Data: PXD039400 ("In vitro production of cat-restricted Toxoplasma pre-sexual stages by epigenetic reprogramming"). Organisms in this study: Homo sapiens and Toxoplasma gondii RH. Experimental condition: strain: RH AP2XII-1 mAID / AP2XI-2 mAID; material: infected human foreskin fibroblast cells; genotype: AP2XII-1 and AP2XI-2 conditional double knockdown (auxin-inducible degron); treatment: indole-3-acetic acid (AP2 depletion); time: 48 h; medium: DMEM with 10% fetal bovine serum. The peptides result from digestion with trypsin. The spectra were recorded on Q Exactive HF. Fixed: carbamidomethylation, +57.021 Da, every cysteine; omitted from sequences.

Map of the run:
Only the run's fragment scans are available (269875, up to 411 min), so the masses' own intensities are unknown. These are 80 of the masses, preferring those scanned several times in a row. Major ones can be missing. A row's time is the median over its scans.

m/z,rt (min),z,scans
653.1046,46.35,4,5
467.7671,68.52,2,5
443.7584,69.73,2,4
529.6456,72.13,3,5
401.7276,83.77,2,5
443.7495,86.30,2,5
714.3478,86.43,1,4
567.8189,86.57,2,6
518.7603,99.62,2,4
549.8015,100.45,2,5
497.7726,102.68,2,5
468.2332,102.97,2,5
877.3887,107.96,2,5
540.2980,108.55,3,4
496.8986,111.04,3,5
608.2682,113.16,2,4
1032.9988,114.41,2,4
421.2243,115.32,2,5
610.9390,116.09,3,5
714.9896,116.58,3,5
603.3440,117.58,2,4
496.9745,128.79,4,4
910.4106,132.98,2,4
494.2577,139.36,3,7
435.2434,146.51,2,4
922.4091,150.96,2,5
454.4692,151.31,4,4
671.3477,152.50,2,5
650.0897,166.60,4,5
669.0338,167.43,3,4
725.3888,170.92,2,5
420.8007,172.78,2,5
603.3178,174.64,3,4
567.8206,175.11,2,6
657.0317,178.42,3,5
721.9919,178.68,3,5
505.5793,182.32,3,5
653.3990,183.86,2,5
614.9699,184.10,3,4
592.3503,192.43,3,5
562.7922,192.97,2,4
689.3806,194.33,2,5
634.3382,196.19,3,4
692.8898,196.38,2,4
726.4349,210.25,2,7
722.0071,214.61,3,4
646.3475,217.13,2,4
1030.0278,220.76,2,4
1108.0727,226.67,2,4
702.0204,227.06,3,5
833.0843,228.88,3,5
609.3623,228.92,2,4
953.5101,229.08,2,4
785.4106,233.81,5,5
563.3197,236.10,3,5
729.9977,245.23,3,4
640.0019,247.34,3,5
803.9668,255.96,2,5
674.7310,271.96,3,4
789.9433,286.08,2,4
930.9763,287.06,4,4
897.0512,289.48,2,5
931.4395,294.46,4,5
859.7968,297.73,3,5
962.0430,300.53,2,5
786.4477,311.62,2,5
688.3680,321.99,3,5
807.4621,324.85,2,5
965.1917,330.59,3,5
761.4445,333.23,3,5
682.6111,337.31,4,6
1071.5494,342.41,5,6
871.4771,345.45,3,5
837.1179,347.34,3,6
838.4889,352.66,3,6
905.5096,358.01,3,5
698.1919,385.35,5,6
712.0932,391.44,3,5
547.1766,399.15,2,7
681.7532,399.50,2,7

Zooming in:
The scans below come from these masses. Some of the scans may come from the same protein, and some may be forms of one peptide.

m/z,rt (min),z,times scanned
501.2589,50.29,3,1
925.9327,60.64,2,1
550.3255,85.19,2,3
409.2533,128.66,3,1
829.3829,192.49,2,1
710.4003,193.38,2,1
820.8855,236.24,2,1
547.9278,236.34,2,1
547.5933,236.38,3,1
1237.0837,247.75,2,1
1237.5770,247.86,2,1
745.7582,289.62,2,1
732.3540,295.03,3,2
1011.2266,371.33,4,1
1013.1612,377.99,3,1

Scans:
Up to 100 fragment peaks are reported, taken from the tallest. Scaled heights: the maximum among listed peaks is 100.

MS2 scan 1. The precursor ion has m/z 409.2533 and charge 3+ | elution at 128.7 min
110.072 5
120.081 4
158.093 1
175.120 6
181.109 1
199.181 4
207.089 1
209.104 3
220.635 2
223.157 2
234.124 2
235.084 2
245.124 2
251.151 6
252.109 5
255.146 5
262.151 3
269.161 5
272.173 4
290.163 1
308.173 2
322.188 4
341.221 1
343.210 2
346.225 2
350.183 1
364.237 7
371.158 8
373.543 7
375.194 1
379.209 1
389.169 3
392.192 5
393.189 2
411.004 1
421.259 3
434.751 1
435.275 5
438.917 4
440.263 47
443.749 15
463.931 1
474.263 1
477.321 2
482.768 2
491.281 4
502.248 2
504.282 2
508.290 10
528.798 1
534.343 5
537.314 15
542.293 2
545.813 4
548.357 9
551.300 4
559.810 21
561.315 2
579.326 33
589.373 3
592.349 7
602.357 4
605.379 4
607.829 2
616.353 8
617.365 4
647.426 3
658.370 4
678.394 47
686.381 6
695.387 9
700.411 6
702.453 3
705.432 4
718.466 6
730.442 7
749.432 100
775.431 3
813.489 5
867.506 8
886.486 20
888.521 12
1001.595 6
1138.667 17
Suggested sequence: ILLHAVAVFSR 0.99
From: Uncharacterized protein (TGVEG_228770, A0A125YWI3, Toxoplasma gondii)
Matched peaks:
imm. H	110.07
imm. F	120.08
y1-NH3+	158.09
y1+	175.12
internal HA-CO	181.11
a2+	199.18
internal HA	209.10
internal LH-CO	223.16
y2-NH3+	245.12
internal LH	251.15
y2+	262.15
y5++	290.16
internal HAV	308.17
internal LHA	322.19
internal AVAV	341.22
internal LLH	364.24
internal HAVA	379.21
y3-NH3+	392.19
internal LHAV	421.26
internal LLHA	435.28
y8++	443.75
b4+	477.32
y9-H2O++	491.28
y4+	508.29
b5+	548.36
y5-H2O+	561.32
y5+	579.33
b6+	647.43
y6+	678.39
b7+	718.47
y7+	749.43
y8+	886.49

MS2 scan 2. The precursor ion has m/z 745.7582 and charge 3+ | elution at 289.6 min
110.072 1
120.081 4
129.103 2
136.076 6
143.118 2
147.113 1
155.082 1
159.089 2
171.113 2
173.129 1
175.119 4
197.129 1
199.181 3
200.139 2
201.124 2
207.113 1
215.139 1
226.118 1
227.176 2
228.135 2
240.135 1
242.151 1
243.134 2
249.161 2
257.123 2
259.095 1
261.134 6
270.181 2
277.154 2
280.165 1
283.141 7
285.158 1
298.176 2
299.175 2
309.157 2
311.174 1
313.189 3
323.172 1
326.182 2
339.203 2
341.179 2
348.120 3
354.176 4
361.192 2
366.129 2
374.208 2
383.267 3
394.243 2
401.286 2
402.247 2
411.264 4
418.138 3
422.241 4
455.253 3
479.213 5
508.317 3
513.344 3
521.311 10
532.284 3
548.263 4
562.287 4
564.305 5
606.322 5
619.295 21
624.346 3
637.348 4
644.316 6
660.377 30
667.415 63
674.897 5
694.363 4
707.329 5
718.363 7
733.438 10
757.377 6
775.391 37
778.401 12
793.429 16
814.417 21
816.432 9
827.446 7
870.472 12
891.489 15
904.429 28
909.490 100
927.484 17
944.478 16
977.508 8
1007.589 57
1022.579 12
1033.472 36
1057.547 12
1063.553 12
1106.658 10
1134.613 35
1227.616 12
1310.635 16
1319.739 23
Suggested sequence: no peptide assigned

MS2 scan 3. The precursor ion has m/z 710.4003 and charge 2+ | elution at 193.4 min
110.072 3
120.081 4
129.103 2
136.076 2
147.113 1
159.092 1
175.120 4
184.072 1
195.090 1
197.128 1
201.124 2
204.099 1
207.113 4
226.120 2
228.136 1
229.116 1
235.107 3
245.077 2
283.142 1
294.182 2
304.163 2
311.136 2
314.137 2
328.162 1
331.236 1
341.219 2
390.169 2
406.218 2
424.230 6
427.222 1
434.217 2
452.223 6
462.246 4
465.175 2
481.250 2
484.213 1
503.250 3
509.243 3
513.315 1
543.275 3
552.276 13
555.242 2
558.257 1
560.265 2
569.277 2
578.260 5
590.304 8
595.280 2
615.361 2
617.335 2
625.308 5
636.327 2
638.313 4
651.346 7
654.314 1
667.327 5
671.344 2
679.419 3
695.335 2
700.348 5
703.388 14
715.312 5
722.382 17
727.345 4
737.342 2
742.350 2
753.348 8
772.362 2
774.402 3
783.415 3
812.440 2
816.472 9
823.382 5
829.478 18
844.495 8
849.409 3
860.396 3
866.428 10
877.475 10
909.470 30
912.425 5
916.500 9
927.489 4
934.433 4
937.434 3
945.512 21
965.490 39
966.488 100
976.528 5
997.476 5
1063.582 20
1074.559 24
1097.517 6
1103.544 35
Suggested sequence: no confident match

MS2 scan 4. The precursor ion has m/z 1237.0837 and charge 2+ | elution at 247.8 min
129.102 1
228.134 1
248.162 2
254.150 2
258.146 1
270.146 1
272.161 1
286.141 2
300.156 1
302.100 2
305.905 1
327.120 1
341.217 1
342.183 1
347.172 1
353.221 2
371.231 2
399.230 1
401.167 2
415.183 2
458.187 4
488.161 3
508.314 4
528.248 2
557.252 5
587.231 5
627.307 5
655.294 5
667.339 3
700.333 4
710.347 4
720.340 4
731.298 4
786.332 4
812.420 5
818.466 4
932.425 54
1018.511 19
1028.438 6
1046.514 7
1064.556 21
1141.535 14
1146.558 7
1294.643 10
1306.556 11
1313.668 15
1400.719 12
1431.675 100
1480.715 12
Suggested sequence: DAVDGELPMLPGMTLPDEVTEDK via the M+1 peak 0.90
From: Uncharacterized protein (TGVEG_228770, A0A125YWI3, Toxoplasma gondii)
Matched peaks:
y1-H2O+	129.10
a3+	258.15
b3+	286.14
internal GEL	300.16
internal DGE	302.10
internal LPM	342.18
b4+	401.17
internal DGEL	415.18
b5+	458.19
b6+	587.23
y6+	720.34
y8+	932.43
y10+	1146.56
y13+	1431.68

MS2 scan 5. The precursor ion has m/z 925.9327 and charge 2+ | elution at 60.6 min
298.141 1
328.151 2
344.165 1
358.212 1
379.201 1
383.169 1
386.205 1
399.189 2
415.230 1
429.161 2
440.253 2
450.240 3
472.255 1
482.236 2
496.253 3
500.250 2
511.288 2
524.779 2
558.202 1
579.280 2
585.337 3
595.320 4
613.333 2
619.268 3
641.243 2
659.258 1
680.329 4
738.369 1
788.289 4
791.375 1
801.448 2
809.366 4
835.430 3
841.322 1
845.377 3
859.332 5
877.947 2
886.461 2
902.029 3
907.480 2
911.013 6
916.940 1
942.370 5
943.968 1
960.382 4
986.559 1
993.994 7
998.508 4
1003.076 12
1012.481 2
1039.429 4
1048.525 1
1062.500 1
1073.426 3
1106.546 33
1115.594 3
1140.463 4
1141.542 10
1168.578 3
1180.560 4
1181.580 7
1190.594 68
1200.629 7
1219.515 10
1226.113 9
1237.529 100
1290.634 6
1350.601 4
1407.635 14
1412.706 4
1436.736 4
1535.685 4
Suggested sequence: AGVSGAGLPTDDETEATMK via the M+1 peak 0.99
From: Uncharacterized protein (TGVEG_228770, A0A125YWI3, Toxoplasma gondii)
Matched peaks:
y3+	379.20
internal PTDD	429.16
y4+	450.24
a7+	472.26
b7-H2O+	482.24
b7+	500.25
internal PTDDE	558.20
y5+	579.28
a8+	585.34
b8-H2O+	595.32
b8+	613.33
y11++	619.27
internal PTDDET	659.26
y6+	680.33
y7-H2O+	791.38
y7+	809.37
y9+	1039.43
y10+	1140.46
y11-H2O+	1219.52
y11+	1237.53
y12+	1350.60
y13+	1407.64
y15+	1535.69

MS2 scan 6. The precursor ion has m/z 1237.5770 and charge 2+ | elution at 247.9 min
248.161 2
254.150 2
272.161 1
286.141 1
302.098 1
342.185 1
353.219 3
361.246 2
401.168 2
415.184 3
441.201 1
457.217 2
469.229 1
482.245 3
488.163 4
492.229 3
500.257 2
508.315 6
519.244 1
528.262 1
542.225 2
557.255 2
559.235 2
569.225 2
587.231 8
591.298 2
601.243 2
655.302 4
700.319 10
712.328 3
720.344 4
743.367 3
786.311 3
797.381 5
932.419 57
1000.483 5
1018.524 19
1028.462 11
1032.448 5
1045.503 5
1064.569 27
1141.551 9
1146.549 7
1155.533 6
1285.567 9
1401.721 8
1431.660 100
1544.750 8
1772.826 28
Suggested sequence: DAVDGELPMLPGMTLPDEVTEDK via the M+2 peak 0.90
From: Uncharacterized protein (TGVEG_228770, A0A125YWI3, Toxoplasma gondii)
Matched peaks:
b3+	286.14
internal DGE	302.10
internal LPM	342.19
b4+	401.17
internal DGEL	415.18
internal PDEV	441.20
y4+	492.23
internal PGMTL	500.26
a6+	559.24
b6-H2O+	569.23
b6+	587.23
y5+	591.30
b7+	700.32
y6+	720.34
b8+	797.38
y8+	932.42
y9-NH3+	1028.46
y9+	1045.50
y10+	1146.55
y13+	1431.66
y14+	1544.75
y16+	1772.83

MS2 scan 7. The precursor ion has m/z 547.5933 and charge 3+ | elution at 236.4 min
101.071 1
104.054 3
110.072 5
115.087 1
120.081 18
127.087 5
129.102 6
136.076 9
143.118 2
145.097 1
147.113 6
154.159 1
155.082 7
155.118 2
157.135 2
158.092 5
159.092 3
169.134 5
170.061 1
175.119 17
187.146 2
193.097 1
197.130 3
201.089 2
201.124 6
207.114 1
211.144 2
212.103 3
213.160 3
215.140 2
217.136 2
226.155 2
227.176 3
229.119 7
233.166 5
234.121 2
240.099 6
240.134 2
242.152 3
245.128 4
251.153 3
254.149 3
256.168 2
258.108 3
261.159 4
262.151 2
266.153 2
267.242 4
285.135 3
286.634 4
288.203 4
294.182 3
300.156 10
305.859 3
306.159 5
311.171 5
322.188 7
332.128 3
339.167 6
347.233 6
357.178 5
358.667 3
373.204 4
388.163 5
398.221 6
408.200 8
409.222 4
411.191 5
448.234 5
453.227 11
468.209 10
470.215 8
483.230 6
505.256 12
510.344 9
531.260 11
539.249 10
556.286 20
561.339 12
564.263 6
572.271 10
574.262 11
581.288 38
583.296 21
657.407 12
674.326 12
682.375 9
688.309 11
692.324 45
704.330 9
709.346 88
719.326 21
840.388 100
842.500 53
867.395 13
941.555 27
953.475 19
Suggested sequence: EQVEAMLMQQMFR 0.99
From: Uncharacterized protein (TGVEG_228770, A0A125YWI3, Toxoplasma gondii)
Matched peaks:
imm. Q	101.07
imm. M	104.05
imm. F	120.08
y1-NH3+	158.09
y1+	175.12
internal EA	201.09
internal VE-CO	201.12
internal VE	229.12
b2-H2O+	240.10
b2+	258.11
internal VEA	300.16
y2+	322.19
internal EAM	332.13
b3-H2O+	339.17
b3+	357.18
internal MQQ	388.16
y3+	453.23
b4-H2O+	468.21
b5-H2O+	539.25
y4-NH3+	564.26
y4+	581.29
y5+	709.35
y6+	840.39
y7+	953.48

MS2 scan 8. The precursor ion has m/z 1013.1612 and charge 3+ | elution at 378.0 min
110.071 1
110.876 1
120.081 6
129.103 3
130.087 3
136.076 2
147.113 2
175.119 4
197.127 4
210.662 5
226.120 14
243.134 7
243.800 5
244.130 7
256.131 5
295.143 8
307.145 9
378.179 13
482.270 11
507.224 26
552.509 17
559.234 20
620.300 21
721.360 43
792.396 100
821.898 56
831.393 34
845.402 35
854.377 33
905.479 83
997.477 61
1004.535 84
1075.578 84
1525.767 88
Suggested sequence: GSVFPASSESPVSTAATDAAEAVIATLEACK 0.90
From: Putative trichohyalin (BN1205_038410, B9Q0M5, Toxoplasma gondii)
Matched peaks:
imm. F	120.08
y1-H2O+	129.10
y1-NH3+	130.09
y1+	147.11
internal PV	197.13
b3-H2O+	226.12
internal LE	243.13
b3+	244.13
internal PAS	256.13
y2+	307.15
y3+	378.18
y4+	507.22
internal PASSES	559.23
y5+	620.30
y6+	721.36
y7+	792.40
y8+	905.48
y9+	1004.54
y10+	1075.58

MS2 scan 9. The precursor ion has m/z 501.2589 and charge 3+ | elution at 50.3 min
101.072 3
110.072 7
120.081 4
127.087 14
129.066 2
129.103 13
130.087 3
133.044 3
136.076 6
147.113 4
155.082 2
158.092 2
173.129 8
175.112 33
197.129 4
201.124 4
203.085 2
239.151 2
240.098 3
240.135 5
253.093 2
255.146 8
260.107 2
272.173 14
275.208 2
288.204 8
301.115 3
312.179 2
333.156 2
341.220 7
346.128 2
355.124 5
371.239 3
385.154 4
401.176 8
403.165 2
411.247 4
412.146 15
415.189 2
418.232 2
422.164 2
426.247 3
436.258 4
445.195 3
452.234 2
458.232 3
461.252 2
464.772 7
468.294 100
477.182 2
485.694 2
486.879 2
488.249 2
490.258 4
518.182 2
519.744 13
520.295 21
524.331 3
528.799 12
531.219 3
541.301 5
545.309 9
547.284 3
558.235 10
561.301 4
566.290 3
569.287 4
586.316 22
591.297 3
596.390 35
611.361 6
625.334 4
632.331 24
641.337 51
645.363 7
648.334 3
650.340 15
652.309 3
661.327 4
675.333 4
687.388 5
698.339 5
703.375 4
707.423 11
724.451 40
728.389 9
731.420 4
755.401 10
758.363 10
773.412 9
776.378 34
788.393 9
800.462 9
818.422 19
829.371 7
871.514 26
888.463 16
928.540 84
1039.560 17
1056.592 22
Suggested sequence: AMQDQGFQKPVPR 0.99
From: Uncharacterized protein (TGVEG_228770, A0A125YWI3, Toxoplasma gondii)
Matched peaks:
imm. Q	101.07
imm. F	120.08
y1-NH3+	158.09
internal PV	197.13
b2+	203.09
y2-NH3+	255.15
internal MQ	260.11
y2+	272.17
internal DQG	301.12
internal QGF	333.16
y3+	371.24
y7++	436.26
internal GFQK	461.25
y8++	464.77
y4+	468.29
y9-NH3++	520.30
y9++	528.80
y10++	586.32
y5+	596.39
y11-H2O++	641.34
y11++	650.34
y6-NH3+	707.42
y6+	724.45
y7+	871.51
y8+	928.54
y9-NH3+	1039.56
y9+	1056.59

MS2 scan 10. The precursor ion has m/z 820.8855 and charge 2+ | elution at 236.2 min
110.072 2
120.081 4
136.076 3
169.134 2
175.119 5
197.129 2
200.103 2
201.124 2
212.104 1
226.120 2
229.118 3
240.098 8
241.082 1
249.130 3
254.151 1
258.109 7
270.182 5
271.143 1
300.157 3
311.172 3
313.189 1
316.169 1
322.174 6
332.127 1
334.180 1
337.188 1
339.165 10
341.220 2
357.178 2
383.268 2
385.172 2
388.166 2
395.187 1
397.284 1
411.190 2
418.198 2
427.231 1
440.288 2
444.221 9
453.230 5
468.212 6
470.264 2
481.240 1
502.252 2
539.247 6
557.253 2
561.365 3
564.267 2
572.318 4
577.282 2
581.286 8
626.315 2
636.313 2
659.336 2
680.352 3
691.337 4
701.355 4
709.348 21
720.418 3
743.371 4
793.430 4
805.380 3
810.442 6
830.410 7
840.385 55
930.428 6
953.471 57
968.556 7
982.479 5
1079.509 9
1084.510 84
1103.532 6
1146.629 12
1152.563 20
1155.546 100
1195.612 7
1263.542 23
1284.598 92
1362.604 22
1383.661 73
Same neutral mass as scan 7, at another charge and at about the same time. The peaks in common include scan 7's b2+, b3+, y1+, y3+, y4+, y5+, y6+ and y7+.
Suggested sequence: EQVEAMLMQQMFR 0.99
From: Uncharacterized protein (TGVEG_228770, A0A125YWI3, Toxoplasma gondii)
Matched peaks:
imm. F	120.08
y1+	175.12
internal VE-CO	201.12
internal VE	229.12
b2-H2O+	240.10
b2-NH3+	241.08
b2+	258.11
internal VEA	300.16
internal AML	316.17
internal EAM	332.13
b3-H2O+	339.17
b3+	357.18
internal MQQ	388.17
y3+	453.23
b4-H2O+	468.21
b5-H2O+	539.25
b5+	557.25
y4-NH3+	564.27
y4+	581.29
y5+	709.35
y6+	840.39
y7+	953.47
y8+	1084.51
y9+	1155.55
y10+	1284.60
y11+	1383.66

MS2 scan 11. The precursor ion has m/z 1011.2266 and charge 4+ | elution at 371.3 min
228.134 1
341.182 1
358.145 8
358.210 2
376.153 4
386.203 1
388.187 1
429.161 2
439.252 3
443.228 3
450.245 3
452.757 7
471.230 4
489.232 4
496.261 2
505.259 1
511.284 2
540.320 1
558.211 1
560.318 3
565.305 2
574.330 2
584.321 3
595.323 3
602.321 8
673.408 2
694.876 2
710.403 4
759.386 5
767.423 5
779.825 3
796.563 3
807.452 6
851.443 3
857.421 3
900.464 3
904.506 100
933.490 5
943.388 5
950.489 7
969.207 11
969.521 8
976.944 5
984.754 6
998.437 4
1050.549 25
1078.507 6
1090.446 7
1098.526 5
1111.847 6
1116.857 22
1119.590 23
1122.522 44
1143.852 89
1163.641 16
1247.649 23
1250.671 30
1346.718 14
Suggested sequence: AGVSGAGLPTDDETEATM[Oxidation]KEICEEFHSIFTELAQVSR 0.90
From: Uncharacterized protein (TGVEG_228770, A0A125YWI3, Toxoplasma gondii)
Matched peaks:
b3+	228.13
internal AQVS	386.20
internal PTDD	429.16
b6+	443.23
y5+	560.32
b8-H2O+	595.32
y6+	673.41
y13-NH3++	759.39
y16++	976.94
y9+	1050.55
y29+++	1143.85
y10+	1163.64
y11+	1250.67
Looks chimeric with: EVM[Oxidation]LLPLIDGSALNSLVQSQPPFLFQR (3+), giving b3+ 376.15, y3+ 450.25, b5+ 602.32, y6+ 807.45, y7+ 904.51, y9+ 1119.59, y10+ 1247.65, y11+ 1346.72

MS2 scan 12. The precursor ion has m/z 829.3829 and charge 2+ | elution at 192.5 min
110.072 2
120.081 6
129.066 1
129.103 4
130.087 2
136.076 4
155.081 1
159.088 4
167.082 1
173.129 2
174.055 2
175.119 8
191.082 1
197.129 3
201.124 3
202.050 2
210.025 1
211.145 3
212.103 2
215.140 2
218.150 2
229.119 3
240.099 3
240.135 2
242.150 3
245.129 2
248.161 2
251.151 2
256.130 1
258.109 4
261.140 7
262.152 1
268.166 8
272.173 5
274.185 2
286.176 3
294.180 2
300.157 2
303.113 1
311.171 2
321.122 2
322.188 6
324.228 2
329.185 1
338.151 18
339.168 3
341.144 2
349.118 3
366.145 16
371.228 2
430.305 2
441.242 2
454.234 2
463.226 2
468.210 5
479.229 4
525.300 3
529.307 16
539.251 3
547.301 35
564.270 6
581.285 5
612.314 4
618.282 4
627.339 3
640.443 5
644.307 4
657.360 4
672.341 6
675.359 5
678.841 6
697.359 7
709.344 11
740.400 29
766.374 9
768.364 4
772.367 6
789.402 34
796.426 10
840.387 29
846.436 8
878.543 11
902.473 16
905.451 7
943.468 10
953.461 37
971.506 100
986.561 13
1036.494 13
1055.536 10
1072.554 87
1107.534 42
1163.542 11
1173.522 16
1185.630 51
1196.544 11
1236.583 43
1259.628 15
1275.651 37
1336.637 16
Suggested sequence: EQVEAM[Oxidation]LMQQMFR via the M+1 peak 0.70
From: Uncharacterized protein (TGVEG_228770, A0A125YWI3, Toxoplasma gondii), if the peptide is right
Matched peaks:
imm. F	120.08
y1+	175.12
b2-H2O+	240.10
b2+	258.11
y2+	322.19
a3+	329.19
b3-H2O+	339.17
b4-H2O+	468.21
b5-H2O+	539.25
y4+	581.29
y5+	709.34
y6+	840.39
y10-CH4SO+	1236.58

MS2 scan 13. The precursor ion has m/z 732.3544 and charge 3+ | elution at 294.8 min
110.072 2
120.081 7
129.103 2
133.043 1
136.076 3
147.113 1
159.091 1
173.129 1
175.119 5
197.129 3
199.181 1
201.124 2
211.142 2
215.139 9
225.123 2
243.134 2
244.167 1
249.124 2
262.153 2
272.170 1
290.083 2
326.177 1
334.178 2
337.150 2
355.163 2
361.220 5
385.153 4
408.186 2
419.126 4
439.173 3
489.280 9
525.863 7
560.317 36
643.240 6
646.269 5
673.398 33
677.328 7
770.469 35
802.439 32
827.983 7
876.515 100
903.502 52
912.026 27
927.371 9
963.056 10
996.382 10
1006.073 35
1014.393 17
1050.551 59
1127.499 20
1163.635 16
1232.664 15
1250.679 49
Relative to scan 11, this peptide measures about 1846.84 Da lighter. Shared peaks include scan 11's y5+, y6+, y9+, y10+ and y11+.
Suggested sequence: EICEEFHSIFTELAQVSR 0.99
From: Uncharacterized protein (TGVEG_228770, A0A125YWI3, Toxoplasma gondii)
Matched peaks:
imm. H	110.07
imm. F	120.08
imm. C(cam)	133.04
internal SI-CO	173.13
y1+	175.12
internal SI	201.12
a2+	215.14
b2-H2O+	225.12
b2+	243.13
internal FT	249.12
y2+	262.15
internal CE	290.08
y3+	361.22
b3-H2O+	385.15
internal CEE	419.13
y4+	489.28
y5+	560.32
b5-H2O+	643.24
y6+	673.40
y7+	802.44
y8+	903.50
b7-H2O+	927.37
b8-H2O+	1014.39
y9+	1050.55
b9-H2O+	1127.50
y10+	1163.64
y11-H2O+	1232.66
y11+	1250.68

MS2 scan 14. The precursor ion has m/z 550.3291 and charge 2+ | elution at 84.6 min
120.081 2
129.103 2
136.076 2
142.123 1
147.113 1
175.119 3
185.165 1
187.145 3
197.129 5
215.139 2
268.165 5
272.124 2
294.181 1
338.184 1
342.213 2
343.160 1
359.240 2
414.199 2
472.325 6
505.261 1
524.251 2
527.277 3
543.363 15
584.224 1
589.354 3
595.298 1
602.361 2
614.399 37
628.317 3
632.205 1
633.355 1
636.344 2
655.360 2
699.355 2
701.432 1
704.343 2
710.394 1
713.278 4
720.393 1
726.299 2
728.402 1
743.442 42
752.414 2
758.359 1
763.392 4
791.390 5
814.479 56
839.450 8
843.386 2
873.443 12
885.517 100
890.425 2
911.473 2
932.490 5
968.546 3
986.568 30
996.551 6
Suggested sequence: LTAAEAAILAR 0.99
From: Uncharacterized protein (TGVEG_228770, A0A125YWI3, Toxoplasma gondii)
Matched peaks:
y1+	175.12
a2+	187.15
b2-H2O+	197.13
b2+	215.14
b3-H2O+	268.17
internal AAE	272.12
y3-NH3+	342.21
internal AAEA	343.16
y3+	359.24
y4+	472.33
y5+	543.36
y6+	614.40
y7+	743.44
y8+	814.48
y9+	885.52
y10-H2O+	968.55
y10+	986.57

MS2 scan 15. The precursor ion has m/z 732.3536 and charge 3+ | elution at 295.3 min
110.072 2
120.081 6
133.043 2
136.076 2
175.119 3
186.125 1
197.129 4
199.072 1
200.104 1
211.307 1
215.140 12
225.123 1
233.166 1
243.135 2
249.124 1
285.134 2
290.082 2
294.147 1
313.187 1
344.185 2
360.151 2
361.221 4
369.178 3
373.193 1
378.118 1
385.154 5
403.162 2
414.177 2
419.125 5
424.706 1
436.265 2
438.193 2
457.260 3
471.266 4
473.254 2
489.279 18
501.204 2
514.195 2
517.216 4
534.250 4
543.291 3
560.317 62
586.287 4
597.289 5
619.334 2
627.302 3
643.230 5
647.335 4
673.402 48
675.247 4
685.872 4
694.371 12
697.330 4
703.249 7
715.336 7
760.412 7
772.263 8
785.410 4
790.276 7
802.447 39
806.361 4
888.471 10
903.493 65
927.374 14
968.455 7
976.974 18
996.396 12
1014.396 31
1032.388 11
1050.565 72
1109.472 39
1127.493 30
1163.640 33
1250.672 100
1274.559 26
Same precursor as scan 13. The peaks in common include that scan's y4+, y5+, y6+, y7+, y8+, y9+, y10+ and y11+.
Suggested sequence: EICEEFHSIFTELAQVSR 0.99
From: Uncharacterized protein (TGVEG_228770, A0A125YWI3, Toxoplasma gondii)
Matched peaks:
imm. H	110.07
imm. F	120.08
imm. C(cam)	133.04
y1+	175.12
internal AQ	200.10
a2+	215.14
b2-H2O+	225.12
b2+	243.14
internal FT	249.12
internal FH	285.13
internal CE	290.08
internal LAQ	313.19
internal TEL	344.19
y3+	361.22
b3-H2O+	385.15
b3+	403.16
internal EFH	414.18
internal CEE	419.13
y4-H2O+	471.27
y4+	489.28
b4-H2O+	514.20
y5-NH3+	543.29
y5+	560.32
y6+	673.40
y12++	694.37
y7-NH3+	785.41
y7+	802.45
y8+	903.49
b7-H2O+	927.37
y16-NH3++	968.46
y16++	976.97
b8-H2O+	1014.40
y9+	1050.57
b9-H2O+	1127.49
y10+	1163.64
y11+	1250.67
b10-H2O+	1274.56

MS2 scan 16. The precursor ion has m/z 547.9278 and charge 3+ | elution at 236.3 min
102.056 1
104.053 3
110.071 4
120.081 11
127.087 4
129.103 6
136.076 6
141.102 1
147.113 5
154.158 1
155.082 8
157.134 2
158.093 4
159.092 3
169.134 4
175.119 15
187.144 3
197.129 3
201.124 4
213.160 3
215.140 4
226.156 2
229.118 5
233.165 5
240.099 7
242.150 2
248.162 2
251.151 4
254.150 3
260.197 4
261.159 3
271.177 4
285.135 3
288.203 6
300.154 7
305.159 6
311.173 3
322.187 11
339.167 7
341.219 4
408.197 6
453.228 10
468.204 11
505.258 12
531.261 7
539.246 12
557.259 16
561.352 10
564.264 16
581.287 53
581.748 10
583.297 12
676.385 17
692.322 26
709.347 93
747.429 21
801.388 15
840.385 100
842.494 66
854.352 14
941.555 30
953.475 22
Suggested sequence: EQVEAMLMQQMFR via the M+1 peak 0.98
From: Uncharacterized protein (TGVEG_228770, A0A125YWI3, Toxoplasma gondii)
Matched peaks:
a1+	102.06
imm. M	104.05
imm. F	120.08
y1-NH3+	158.09
y1+	175.12
internal VE-CO	201.12
internal VE	229.12
b2-H2O+	240.10
internal VEA	300.15
y2-NH3+	305.16
y2+	322.19
b3-H2O+	339.17
y3+	453.23
b4-H2O+	468.20
b5-H2O+	539.25
b5+	557.26
y4-NH3+	564.26
y4+	581.29
y5+	709.35
b7+	801.39
y6+	840.39
y7+	953.48

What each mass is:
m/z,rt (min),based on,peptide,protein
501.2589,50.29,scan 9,AMQDQGFQKPVPR,Uncharacterized protein (A0A125YWI3)
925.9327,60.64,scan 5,AGVSGAGLPTDDETEATMK via the M+1 peak,Uncharacterized protein (A0A125YWI3)
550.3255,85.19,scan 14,LTAAEAAILAR,Uncharacterized protein (A0A125YWI3)
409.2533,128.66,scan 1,ILLHAVAVFSR,Uncharacterized protein (A0A125YWI3)
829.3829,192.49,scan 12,EQVEAM[Oxidation]LMQQMFR via the M+1 peak (uncertain),"Uncharacterized protein (A0A125YWI3), if the peptide is right"
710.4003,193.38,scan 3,unassigned,-
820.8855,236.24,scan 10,EQVEAMLMQQMFR,Uncharacterized protein (A0A125YWI3)
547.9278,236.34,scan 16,EQVEAMLMQQMFR via the M+1 peak,Uncharacterized protein (A0A125YWI3)
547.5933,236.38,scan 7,EQVEAMLMQQMFR,Uncharacterized protein (A0A125YWI3)
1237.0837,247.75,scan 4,DAVDGELPMLPGMTLPDEVTEDK via the M+1 peak,Uncharacterized protein (A0A125YWI3)
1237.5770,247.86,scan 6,DAVDGELPMLPGMTLPDEVTEDK via the M+2 peak,Uncharacterized protein (A0A125YWI3)
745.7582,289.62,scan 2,unassigned,-
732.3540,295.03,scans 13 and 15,EICEEFHSIFTELAQVSR,Uncharacterized protein (A0A125YWI3)
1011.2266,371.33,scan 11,AGVSGAGLPTDDETEATM[Oxidation]KEICEEFHSIFTELAQVSR,Uncharacterized protein (A0A125YWI3)
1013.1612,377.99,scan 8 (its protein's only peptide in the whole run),GSVFPASSESPVSTAATDAAEAVIATLEACK,Putative trichohyalin (B9Q0M5) (rests on one peptide)

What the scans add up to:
- Scans 1, 4, 5, 6, 7, 9, 10, 11, 13, 14, 15 and 16: 8 peptides of Uncharacterized protein (TGVEG_228770, A0A125YWI3, Toxoplasma gondii). These scans cover residues 52-88, 93-118, 121-131, 166-188 and 251-261 of its 542 residues. Scan 12 may belong here too.